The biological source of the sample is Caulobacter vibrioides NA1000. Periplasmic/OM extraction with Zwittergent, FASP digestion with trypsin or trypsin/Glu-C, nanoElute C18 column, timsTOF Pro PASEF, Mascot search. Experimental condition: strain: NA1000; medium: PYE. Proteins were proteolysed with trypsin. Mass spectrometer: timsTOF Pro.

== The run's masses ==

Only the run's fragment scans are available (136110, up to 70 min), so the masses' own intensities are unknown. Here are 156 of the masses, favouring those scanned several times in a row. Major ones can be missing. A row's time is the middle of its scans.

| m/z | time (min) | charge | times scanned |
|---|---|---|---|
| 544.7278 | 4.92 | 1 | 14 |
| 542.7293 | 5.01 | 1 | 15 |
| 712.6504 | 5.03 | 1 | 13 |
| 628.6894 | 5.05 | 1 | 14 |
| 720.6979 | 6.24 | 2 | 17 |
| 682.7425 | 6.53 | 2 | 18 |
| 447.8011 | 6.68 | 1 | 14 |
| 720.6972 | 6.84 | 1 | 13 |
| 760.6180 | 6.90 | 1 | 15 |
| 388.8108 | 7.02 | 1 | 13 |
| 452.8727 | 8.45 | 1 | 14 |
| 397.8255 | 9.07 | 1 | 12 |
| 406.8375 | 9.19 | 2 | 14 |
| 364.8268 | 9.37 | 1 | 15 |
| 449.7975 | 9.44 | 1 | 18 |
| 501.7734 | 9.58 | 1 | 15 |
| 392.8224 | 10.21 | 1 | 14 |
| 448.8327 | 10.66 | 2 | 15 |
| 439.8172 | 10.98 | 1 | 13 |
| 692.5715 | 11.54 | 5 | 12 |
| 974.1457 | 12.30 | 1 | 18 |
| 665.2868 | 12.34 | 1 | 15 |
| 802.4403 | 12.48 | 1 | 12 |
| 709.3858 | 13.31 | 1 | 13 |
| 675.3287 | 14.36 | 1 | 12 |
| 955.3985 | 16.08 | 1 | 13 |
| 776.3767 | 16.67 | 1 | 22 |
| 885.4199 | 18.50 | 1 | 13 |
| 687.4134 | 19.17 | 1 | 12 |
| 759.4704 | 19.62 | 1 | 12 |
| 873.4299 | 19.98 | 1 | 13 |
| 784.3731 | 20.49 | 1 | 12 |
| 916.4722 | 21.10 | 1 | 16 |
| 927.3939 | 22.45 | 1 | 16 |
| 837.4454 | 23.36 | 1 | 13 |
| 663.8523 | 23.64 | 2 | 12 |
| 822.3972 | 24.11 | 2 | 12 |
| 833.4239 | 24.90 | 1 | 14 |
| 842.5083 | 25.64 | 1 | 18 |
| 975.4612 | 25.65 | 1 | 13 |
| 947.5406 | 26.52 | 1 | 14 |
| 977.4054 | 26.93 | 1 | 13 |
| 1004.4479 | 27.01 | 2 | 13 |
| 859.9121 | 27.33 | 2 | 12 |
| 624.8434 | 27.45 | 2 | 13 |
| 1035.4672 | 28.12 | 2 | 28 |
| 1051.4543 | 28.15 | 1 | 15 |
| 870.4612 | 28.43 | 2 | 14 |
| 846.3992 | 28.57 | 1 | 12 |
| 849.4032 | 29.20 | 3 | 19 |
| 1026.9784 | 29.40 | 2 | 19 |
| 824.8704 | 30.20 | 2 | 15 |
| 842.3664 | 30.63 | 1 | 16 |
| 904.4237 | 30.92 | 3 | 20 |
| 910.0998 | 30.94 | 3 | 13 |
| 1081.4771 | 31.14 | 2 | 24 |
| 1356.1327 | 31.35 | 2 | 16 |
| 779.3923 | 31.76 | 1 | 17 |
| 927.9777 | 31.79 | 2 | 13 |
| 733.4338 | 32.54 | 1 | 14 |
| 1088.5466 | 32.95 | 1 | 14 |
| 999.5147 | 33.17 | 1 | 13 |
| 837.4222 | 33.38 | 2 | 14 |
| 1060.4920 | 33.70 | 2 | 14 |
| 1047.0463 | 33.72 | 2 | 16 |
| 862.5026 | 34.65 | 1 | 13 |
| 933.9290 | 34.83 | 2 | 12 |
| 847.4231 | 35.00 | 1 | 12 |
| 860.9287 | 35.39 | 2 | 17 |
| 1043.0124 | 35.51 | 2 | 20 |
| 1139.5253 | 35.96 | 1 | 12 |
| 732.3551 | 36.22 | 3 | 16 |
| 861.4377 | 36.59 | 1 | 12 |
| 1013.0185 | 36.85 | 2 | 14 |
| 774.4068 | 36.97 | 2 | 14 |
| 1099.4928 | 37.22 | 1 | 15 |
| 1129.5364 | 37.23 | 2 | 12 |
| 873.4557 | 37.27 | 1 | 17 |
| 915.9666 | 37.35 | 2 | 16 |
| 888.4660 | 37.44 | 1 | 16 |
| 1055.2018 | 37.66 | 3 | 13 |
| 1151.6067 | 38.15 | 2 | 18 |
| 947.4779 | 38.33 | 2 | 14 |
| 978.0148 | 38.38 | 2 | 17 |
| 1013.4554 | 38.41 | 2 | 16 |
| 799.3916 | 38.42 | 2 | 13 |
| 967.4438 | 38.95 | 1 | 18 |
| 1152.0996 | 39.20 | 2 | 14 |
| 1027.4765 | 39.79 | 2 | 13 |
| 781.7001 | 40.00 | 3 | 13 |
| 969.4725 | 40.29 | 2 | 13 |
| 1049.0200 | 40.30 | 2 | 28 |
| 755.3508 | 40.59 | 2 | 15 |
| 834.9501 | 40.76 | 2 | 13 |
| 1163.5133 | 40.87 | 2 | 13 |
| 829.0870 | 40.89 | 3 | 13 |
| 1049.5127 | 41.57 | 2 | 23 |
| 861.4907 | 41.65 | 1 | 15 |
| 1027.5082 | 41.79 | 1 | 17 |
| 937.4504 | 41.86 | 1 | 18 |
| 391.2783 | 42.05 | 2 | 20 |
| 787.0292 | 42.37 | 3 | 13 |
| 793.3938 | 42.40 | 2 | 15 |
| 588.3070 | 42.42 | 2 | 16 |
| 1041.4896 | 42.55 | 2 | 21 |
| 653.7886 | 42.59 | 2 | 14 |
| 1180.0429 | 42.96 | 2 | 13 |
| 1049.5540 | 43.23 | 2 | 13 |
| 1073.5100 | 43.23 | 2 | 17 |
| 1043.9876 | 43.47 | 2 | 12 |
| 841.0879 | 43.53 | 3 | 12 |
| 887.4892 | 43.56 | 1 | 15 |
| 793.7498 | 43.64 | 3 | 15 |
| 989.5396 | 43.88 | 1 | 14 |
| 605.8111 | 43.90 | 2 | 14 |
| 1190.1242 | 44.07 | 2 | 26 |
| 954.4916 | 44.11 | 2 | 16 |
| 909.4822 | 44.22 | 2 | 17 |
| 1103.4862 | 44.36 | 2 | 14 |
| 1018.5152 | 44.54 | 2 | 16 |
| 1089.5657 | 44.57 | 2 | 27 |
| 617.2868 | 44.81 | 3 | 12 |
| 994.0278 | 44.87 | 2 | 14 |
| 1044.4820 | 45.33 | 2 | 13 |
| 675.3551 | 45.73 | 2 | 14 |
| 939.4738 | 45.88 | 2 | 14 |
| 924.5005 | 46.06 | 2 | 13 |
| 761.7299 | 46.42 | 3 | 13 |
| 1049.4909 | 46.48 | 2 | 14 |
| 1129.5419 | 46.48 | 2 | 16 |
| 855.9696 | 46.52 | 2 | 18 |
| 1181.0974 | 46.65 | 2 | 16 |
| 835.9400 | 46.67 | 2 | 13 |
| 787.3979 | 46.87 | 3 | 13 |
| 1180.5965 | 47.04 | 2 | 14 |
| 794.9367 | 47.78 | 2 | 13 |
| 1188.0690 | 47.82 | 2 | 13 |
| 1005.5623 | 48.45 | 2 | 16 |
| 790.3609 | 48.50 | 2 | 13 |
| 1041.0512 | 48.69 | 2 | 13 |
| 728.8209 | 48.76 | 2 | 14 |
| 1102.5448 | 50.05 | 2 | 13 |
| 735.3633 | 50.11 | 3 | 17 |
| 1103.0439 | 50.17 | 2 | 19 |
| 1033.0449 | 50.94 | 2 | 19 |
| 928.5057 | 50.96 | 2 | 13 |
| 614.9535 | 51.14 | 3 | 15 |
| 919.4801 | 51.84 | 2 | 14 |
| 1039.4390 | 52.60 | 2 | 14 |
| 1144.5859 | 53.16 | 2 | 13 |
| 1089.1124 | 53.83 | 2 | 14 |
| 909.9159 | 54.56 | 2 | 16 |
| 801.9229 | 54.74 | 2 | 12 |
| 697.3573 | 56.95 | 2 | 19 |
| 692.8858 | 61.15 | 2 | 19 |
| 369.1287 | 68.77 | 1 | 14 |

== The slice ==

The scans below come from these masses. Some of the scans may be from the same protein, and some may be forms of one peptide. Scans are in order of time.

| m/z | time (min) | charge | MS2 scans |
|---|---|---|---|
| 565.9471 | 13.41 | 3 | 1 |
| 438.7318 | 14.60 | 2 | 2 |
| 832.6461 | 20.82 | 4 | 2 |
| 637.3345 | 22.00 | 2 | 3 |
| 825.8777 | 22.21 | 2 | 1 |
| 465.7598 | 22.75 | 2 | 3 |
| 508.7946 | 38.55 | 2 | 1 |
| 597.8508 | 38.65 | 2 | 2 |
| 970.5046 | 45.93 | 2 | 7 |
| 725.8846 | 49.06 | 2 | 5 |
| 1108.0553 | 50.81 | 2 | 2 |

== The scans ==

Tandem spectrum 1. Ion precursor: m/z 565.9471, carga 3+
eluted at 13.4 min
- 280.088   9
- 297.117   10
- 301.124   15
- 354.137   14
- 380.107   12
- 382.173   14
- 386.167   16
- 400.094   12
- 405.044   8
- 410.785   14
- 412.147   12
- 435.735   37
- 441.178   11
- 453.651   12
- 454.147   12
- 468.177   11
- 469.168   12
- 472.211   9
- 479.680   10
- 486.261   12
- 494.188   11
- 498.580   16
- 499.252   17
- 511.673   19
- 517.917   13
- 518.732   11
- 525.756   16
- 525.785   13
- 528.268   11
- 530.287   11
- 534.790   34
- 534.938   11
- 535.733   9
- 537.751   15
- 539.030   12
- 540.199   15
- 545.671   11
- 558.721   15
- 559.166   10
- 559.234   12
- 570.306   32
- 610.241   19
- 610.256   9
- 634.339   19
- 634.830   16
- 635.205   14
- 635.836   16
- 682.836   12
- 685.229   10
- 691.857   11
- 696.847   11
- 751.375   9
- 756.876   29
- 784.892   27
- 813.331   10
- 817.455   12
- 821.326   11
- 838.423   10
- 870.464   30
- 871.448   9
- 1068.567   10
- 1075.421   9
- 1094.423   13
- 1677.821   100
Match: QGQDGAAPTPDKPASQK (highly likely)
What each peak is:
m/z 297.117: b3-NH3
m/z 412.147: b4-NH3
m/z 435.735: y8^2+
m/z 468.177: b5-H2O
m/z 469.168: b5-NH3
m/z 486.261: y9^2+
m/z 525.785: y10-H2O^2+
m/z 530.287: y5
m/z 534.790: y10^2+
m/z 540.199: b6-NH3
m/z 570.306: y11^2+
m/z 610.256: b7-H2O
m/z 634.339: y13^2+
m/z 682.836: y14-H2O^2+
m/z 691.857: y14^2+
m/z 870.464: y8
m/z 1068.567: y10

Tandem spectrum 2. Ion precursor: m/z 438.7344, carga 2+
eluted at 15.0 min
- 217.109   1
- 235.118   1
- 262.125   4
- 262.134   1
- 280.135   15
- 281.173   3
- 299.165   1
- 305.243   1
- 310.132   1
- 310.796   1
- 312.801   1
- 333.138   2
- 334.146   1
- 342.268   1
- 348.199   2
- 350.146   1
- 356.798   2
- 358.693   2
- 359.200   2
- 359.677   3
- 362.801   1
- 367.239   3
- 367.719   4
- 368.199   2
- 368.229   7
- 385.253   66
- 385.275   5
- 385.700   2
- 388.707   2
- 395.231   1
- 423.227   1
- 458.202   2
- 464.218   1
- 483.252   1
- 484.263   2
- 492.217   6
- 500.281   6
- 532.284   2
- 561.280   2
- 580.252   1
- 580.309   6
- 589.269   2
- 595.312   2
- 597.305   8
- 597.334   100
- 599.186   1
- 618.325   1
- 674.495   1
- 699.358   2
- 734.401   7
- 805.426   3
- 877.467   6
Match: AAHPDPIR (almost certain)
What each peak is:
m/z 235.118: internal HP
m/z 262.125: b3-H2O
m/z 350.146: internal HPD
m/z 358.693: y6-H2O^2+
m/z 368.229: y3-NH3
m/z 385.253: y3
m/z 483.252: y4-NH3
m/z 492.217: b5
m/z 500.281: y4
m/z 580.309: y5-NH3
m/z 589.269: b6
m/z 597.334: y5
m/z 805.426: y7

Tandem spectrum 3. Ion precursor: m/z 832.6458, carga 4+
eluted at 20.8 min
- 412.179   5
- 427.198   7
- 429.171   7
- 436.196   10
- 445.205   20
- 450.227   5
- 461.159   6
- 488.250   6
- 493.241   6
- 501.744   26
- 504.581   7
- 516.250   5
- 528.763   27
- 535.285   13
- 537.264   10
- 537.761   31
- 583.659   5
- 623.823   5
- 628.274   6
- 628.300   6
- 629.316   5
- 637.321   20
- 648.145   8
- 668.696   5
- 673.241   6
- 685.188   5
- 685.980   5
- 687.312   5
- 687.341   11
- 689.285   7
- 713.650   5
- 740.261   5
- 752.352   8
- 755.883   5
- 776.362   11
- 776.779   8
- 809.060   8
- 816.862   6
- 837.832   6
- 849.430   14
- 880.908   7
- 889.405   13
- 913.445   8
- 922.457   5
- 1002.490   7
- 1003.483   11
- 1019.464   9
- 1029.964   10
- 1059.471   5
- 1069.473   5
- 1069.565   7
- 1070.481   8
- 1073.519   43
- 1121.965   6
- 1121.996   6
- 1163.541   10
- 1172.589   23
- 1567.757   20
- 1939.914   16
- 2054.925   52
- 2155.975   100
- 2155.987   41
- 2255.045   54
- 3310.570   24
Match: SGTRPSESSLAVTDDEQGQDGAAPTPDKPASQK (highly likely)
What each peak is:
m/z 429.171: internal QGQD
m/z 436.196: b9-H2O^2+
m/z 445.205: b9^2+
m/z 493.241: b10-NH3^2+
m/z 501.744: b10^2+
m/z 537.264: b11^2+
m/z 637.321: b13^2+
m/z 752.352: b15^2+
m/z 755.883: y15^2+
m/z 816.862: b16^2+
m/z 880.908: b17^2+
m/z 889.405: b9
m/z 1002.490: b10
m/z 1019.464: y20-NH3^2+
m/z 1059.471: b21^2+
m/z 1069.473: y21-H2O^2+
m/z 1073.519: b11
m/z 1121.996: b23-NH3^2+
m/z 1163.541: y23^2+
m/z 1172.589: b12
m/z 1567.757: y16
m/z 1939.914: y19
m/z 2054.925: y20
m/z 2155.975: y21
m/z 2255.045: y22

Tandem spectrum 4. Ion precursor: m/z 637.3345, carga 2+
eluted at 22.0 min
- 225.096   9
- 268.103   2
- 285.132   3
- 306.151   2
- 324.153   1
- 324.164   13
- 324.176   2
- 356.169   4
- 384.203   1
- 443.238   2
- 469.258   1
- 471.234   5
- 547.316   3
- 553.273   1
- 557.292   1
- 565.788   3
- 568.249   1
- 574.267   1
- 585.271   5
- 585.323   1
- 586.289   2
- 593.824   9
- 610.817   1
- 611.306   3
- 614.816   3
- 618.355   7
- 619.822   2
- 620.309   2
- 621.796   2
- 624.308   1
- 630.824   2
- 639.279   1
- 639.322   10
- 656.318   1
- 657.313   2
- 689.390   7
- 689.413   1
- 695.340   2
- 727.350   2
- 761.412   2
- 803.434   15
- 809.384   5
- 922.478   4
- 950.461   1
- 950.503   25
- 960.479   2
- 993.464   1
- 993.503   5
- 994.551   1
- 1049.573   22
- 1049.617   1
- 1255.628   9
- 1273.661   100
Match: SHVFNAATVATR (almost certain)
What each peak is:
m/z 225.096: b2
m/z 306.151: b3-H2O
m/z 324.164: b3
m/z 384.203: internal HVF
m/z 443.238: a4
m/z 471.234: b4
m/z 547.316: y5
m/z 568.249: b5-NH3
m/z 585.271: b5
m/z 593.824: y11^2+
m/z 618.355: y6
m/z 639.279: b6-NH3
m/z 656.318: b6
m/z 689.390: y7
m/z 727.350: b7
m/z 803.434: y8
m/z 950.503: y9
m/z 1049.573: y10
m/z 1273.661: p

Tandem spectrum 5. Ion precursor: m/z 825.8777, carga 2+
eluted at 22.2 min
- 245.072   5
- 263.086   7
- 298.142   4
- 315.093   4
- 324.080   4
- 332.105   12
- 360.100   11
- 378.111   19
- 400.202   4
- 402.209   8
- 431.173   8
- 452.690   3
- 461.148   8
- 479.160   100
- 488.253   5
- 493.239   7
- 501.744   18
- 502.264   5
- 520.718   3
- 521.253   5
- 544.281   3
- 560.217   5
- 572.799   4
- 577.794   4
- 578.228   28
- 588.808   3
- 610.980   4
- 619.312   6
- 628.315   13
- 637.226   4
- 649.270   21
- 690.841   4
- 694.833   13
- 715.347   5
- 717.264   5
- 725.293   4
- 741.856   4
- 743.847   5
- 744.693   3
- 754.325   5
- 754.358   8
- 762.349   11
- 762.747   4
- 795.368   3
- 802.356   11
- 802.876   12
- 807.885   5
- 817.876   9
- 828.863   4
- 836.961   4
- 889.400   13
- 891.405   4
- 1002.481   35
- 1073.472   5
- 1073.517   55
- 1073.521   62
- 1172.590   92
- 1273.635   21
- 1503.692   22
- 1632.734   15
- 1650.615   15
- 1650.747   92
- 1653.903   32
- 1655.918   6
Against scan 3, this peptide measures about 1676.81 Da lighter. The peaks in common include scan 3's b9, b10, b10^2+, b11 and b12. Moved by the same mass: that scan's y20 to 378.111 (y3 here), y21 to 479.160 (y4 here), y22 to 578.228 (y5 here).
Match: SGTRPSESSLAVTDDE (almost certain)
What each peak is:
m/z 245.072: y2-H2O
m/z 263.086: y2
m/z 332.105: internal TDD
m/z 360.100: y3-H2O
m/z 378.111: y3
m/z 402.209: b4
m/z 431.173: internal VTDD
m/z 461.148: y4-H2O
m/z 479.160: y4
m/z 493.239: b10-NH3^2+
m/z 501.744: b10^2+
m/z 560.217: y5-H2O
m/z 577.794: b12-H2O^2+
m/z 578.228: y5
m/z 628.315: b13-H2O^2+
m/z 649.270: y6
m/z 694.833: b14^2+
m/z 762.349: y7
m/z 802.356: b8
m/z 889.400: b9
m/z 1002.481: b10
m/z 1073.521: b11
m/z 1172.590: b12
m/z 1273.635: b13
m/z 1503.692: b15
m/z 1650.747: p

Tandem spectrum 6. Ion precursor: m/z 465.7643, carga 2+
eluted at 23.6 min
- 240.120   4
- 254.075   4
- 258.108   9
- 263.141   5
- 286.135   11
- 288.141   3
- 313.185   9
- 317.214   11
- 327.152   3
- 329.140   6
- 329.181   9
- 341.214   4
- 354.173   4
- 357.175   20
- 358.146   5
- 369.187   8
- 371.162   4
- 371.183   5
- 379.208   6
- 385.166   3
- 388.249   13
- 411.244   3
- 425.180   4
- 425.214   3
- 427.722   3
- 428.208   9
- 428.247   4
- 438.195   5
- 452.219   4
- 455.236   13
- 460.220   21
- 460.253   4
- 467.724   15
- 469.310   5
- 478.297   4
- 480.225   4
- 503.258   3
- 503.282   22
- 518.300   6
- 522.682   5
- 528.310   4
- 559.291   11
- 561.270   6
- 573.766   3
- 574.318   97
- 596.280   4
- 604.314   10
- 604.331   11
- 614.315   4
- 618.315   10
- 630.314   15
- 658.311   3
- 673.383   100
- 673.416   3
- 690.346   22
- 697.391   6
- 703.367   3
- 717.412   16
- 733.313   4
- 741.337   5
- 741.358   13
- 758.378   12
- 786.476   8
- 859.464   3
Match: SGLVADAVAK (almost certain)
What each peak is:
m/z 258.108: internal ADA
m/z 317.214: y3
m/z 341.214: internal GLVA
m/z 357.175: internal VADA
m/z 388.249: y4
m/z 428.247: b5
m/z 503.282: y5
m/z 574.318: y6
m/z 614.315: b7
m/z 673.383: y7
m/z 786.476: y8

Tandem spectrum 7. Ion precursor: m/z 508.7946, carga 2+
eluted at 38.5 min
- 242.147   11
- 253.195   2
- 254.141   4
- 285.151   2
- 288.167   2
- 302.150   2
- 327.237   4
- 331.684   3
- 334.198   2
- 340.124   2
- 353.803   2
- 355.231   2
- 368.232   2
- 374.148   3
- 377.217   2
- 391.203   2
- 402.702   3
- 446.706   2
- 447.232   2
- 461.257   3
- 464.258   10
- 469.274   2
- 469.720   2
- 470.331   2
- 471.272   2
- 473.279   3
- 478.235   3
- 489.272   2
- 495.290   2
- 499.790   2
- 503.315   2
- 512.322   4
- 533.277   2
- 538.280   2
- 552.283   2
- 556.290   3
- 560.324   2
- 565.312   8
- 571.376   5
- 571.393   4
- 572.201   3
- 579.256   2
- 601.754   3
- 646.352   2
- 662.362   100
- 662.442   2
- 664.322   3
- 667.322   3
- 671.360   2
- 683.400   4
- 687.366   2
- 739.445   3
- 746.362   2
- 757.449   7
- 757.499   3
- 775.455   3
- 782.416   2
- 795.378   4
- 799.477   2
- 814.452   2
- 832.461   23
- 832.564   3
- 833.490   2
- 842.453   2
Match: AIGLPTAFAR (almost certain)
What each peak is:
m/z 242.147: b3
m/z 327.237: a4
m/z 331.684: y6^2+
m/z 355.231: b4
m/z 447.232: y4-NH3
m/z 464.258: y4
m/z 473.279: y9^2+
m/z 499.790: p-H2O^2+
m/z 565.312: y5
m/z 662.362: y6
m/z 757.449: y7-H2O
m/z 775.455: y7
m/z 814.452: y8-H2O
m/z 832.461: y8

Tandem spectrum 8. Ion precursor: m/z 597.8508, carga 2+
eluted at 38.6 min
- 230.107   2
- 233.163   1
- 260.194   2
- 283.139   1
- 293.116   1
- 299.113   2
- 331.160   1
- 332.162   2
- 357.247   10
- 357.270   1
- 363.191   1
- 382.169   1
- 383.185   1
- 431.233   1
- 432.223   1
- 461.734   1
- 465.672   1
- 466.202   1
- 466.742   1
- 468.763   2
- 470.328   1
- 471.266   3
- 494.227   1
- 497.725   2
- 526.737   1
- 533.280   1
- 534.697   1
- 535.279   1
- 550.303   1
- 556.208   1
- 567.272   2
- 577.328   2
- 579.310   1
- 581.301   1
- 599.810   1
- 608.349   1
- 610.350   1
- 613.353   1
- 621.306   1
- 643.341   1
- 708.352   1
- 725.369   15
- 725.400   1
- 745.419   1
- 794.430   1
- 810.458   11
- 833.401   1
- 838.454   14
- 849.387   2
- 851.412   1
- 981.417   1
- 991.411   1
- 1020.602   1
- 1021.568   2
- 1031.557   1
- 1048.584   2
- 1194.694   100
Match: QN[Ammonia-loss]RPVFIPLK (less likely) / Q[Ammonia-loss]NRPVFIPLK (less likely)
The site of the modification is ambiguous.
What each peak is, taking the likeliest candidate:
m/z 260.194: y2
m/z 357.247: y3
m/z 363.191: b6^2+
m/z 470.328: y4
m/z 708.352: b6-NH3
m/z 725.369: b6
m/z 810.458: a7
m/z 838.454: b7
m/z 1031.557: b9-NH3
m/z 1048.584: b9
m/z 1194.694: p

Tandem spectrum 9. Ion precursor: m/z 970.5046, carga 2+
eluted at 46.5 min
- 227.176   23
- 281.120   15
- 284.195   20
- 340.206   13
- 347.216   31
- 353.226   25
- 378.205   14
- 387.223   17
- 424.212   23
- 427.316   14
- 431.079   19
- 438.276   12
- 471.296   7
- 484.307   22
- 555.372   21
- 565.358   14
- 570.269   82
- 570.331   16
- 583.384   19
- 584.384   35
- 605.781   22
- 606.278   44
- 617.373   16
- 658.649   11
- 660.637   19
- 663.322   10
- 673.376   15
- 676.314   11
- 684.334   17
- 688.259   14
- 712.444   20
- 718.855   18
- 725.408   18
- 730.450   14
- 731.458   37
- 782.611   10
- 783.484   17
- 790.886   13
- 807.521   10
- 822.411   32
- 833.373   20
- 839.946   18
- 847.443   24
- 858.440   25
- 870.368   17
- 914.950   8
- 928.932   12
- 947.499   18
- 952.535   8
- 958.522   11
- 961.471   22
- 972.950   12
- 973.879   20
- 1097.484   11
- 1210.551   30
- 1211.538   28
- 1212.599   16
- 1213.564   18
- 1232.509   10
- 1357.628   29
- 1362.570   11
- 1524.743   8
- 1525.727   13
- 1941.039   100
Match: ILGVTVFPNADDKPPEVE (highly likely)
What each peak is:
m/z 227.176: b2
m/z 284.195: b3
m/z 484.307: b5
m/z 570.269: y5
m/z 583.384: b6
m/z 605.781: y11^2+
m/z 712.444: b7-H2O
m/z 730.450: b7
m/z 847.443: b16^2+
m/z 1210.551: y11
m/z 1357.628: y12

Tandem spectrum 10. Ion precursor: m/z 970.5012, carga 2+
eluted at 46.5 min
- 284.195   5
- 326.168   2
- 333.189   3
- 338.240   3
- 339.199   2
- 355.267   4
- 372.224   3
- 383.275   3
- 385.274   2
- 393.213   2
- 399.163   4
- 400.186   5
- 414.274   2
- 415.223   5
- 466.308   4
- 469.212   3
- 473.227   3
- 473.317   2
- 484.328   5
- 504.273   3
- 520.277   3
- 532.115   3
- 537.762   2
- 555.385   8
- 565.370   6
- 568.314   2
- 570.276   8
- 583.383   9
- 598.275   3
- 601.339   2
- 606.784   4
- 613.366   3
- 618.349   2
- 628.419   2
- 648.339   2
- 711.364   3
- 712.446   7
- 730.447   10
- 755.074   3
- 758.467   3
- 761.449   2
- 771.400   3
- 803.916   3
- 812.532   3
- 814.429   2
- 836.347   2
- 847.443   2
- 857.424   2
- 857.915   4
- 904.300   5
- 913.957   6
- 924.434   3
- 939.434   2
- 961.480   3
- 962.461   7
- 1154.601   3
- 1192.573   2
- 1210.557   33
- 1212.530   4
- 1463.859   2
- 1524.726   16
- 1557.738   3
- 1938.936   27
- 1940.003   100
The same precursor as scan 9 and at about the same time. The peaks in common include that scan's b3, b6, b7, b16^2+, y5 and y11.
Match: ILGVTVFPNADDKPPEVE (almost certain)
What each peak is:
m/z 284.195: b3
m/z 326.168: internal PEV
m/z 466.308: b5-H2O
m/z 473.227: y4
m/z 555.385: a6
m/z 565.370: b6-H2O
m/z 570.276: y5
m/z 583.383: b6
m/z 712.446: b7-H2O
m/z 730.447: b7
m/z 847.443: b16^2+
m/z 857.424: y16^2+
m/z 913.957: y17^2+
m/z 961.480: p-H2O^2+
m/z 1210.557: y11
m/z 1557.738: y14
m/z 1940.003: p

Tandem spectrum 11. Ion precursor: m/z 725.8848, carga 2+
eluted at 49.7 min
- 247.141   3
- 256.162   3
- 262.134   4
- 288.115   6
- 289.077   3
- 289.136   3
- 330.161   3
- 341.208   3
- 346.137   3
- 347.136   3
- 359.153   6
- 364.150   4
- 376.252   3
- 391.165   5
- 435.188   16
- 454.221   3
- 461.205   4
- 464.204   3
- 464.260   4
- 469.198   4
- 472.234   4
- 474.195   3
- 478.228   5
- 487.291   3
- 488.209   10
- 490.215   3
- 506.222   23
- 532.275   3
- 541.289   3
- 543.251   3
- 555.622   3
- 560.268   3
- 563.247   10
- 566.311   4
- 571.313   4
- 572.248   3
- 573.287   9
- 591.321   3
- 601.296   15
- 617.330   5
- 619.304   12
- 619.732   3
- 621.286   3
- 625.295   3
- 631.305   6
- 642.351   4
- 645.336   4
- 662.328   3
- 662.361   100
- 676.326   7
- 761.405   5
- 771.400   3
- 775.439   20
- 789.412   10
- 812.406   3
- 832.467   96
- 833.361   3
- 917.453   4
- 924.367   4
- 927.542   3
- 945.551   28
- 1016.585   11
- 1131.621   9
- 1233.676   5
Against scan 7, this peptide measures about 434.18 Da heavier. Shared peaks include scan 7's y4, y6, y7 and y8. Shifted by that mass: that scan's b3 to 676.326 (b7 here), b4 to 789.412 (b8 here).
Match: AFTDAIGLPTAFAR (almost certain)
What each peak is:
m/z 346.137: internal FTD-H2O
m/z 364.150: internal FTD
m/z 435.188: b4
m/z 464.260: y4
m/z 478.228: a5
m/z 488.209: b5-H2O
m/z 506.222: b5
m/z 566.311: y11^2+
m/z 601.296: b6-H2O
m/z 619.304: b6
m/z 645.336: y6-NH3
m/z 662.361: y6
m/z 676.326: b7
m/z 771.400: b8-H2O
m/z 775.439: y7
m/z 789.412: b8
m/z 832.467: y8
m/z 927.542: y9-H2O
m/z 945.551: y9
m/z 1016.585: y10
m/z 1131.621: y11

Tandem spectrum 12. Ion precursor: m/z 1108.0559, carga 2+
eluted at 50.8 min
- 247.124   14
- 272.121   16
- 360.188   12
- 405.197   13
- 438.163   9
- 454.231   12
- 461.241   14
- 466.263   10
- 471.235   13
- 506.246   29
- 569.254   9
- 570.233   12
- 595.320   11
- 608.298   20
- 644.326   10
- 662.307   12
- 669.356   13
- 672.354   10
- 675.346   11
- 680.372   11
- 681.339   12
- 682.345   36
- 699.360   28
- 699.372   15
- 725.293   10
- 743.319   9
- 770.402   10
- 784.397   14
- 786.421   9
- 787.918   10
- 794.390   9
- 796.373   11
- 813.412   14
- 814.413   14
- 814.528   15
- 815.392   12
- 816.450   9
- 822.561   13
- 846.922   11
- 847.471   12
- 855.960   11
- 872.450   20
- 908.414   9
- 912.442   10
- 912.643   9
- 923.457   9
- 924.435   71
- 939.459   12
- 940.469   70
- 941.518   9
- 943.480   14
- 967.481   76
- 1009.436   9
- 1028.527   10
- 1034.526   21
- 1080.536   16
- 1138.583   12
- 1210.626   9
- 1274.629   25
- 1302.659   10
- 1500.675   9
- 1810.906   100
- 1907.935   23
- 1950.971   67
Match: GDVLSNINGAPVTSVADVTSAVE (highly likely)
What each peak is:
m/z 247.124: y2
m/z 272.121: b3
m/z 405.197: y4
m/z 454.231: b5-H2O
m/z 506.246: y5
m/z 569.254: b6-NH3
m/z 682.345: b7-NH3
m/z 699.372: b7
m/z 796.373: b8-NH3
m/z 813.412: b8
m/z 872.450: y9-H2O
m/z 923.457: b10-H2O
m/z 924.435: b10-NH3
m/z 1274.629: y13
m/z 1810.906: b19
m/z 1950.971: b21-H2O

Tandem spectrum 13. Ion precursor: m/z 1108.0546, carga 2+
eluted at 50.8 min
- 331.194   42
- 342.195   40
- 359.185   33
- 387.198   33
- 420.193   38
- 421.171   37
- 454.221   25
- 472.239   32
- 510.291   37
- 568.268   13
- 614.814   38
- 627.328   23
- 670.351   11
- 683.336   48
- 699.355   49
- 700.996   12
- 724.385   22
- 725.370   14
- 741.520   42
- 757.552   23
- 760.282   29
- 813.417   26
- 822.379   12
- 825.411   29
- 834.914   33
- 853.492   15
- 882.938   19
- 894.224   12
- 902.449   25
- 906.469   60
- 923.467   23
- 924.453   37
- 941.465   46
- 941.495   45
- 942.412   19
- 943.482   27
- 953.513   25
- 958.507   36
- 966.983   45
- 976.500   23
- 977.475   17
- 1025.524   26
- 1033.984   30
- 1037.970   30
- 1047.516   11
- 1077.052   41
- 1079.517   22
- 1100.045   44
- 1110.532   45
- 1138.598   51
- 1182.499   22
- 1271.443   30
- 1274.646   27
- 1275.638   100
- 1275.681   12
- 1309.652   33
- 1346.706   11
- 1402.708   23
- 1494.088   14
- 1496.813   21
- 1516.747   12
Match: GDVLSNINGAPVTSVADVTSAVE (about even)
What each peak is:
m/z 472.239: b5
m/z 568.268: b6-H2O
m/z 813.417: b8
m/z 923.467: b10-H2O
m/z 941.465: b10
m/z 977.475: y10
m/z 1274.646: y13
m/z 1402.708: y15
m/z 1516.747: y16

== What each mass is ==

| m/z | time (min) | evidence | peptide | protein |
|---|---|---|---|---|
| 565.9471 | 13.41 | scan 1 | QGQDGAAPTPDKPASQK | DegP/HtrA-family serine protease (A0A0H3CA51) |
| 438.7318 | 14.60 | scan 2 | AAHPDPIR | Methylmalonyl-CoA mutase beta subunit (A0A0H3C946) |
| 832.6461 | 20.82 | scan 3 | SGTRPSESSLAVTDDEQGQDGAAPTPDKPASQK | DegP/HtrA-family serine protease (A0A0H3CA51) |
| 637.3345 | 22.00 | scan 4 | SHVFNAATVATR | Methylmalonyl-CoA mutase beta subunit (A0A0H3C946) |
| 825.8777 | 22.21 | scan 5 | SGTRPSESSLAVTDDE | DegP/HtrA-family serine protease (A0A0H3CA51) |
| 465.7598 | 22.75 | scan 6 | SGLVADAVAK | Methylmalonyl-CoA mutase beta subunit (A0A0H3C946) |
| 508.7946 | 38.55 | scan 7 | AIGLPTAFAR | Methylmalonyl-CoA mutase beta subunit (A0A0H3C946) |
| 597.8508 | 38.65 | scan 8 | QN[Ammonia-loss]RPVFIPLK (only a guess) | DegP/HtrA-family serine protease (A0A0H3CA51), if the peptide is right |
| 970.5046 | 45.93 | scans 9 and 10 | ILGVTVFPNADDKPPEVE | Methylmalonyl-CoA mutase beta subunit (A0A0H3C946) |
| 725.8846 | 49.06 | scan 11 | AFTDAIGLPTAFAR | Methylmalonyl-CoA mutase beta subunit (A0A0H3C946) |
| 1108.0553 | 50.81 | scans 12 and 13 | GDVLSNINGAPVTSVADVTSAVE | DegP/HtrA-family serine protease (A0A0H3CA51) |

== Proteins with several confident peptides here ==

- Scans 1, 3, 5 and 12: 4 peptides of DegP/HtrA-family serine protease (CCNA_02846, A0A0H3CA51). These scans cover residues 400-432 and 479-501 of its 530 residues. Scans 8 and 13 may belong here too.
- Scans 2, 4, 6, 7, 9, 10 and 11: 6 peptides of Methylmalonyl-CoA mutase beta subunit (CCNA_02458, A0A0H3C946). These scans cover residues 78-85, 184-195, 331-344, 403-412 and 428-445 of its 483 residues.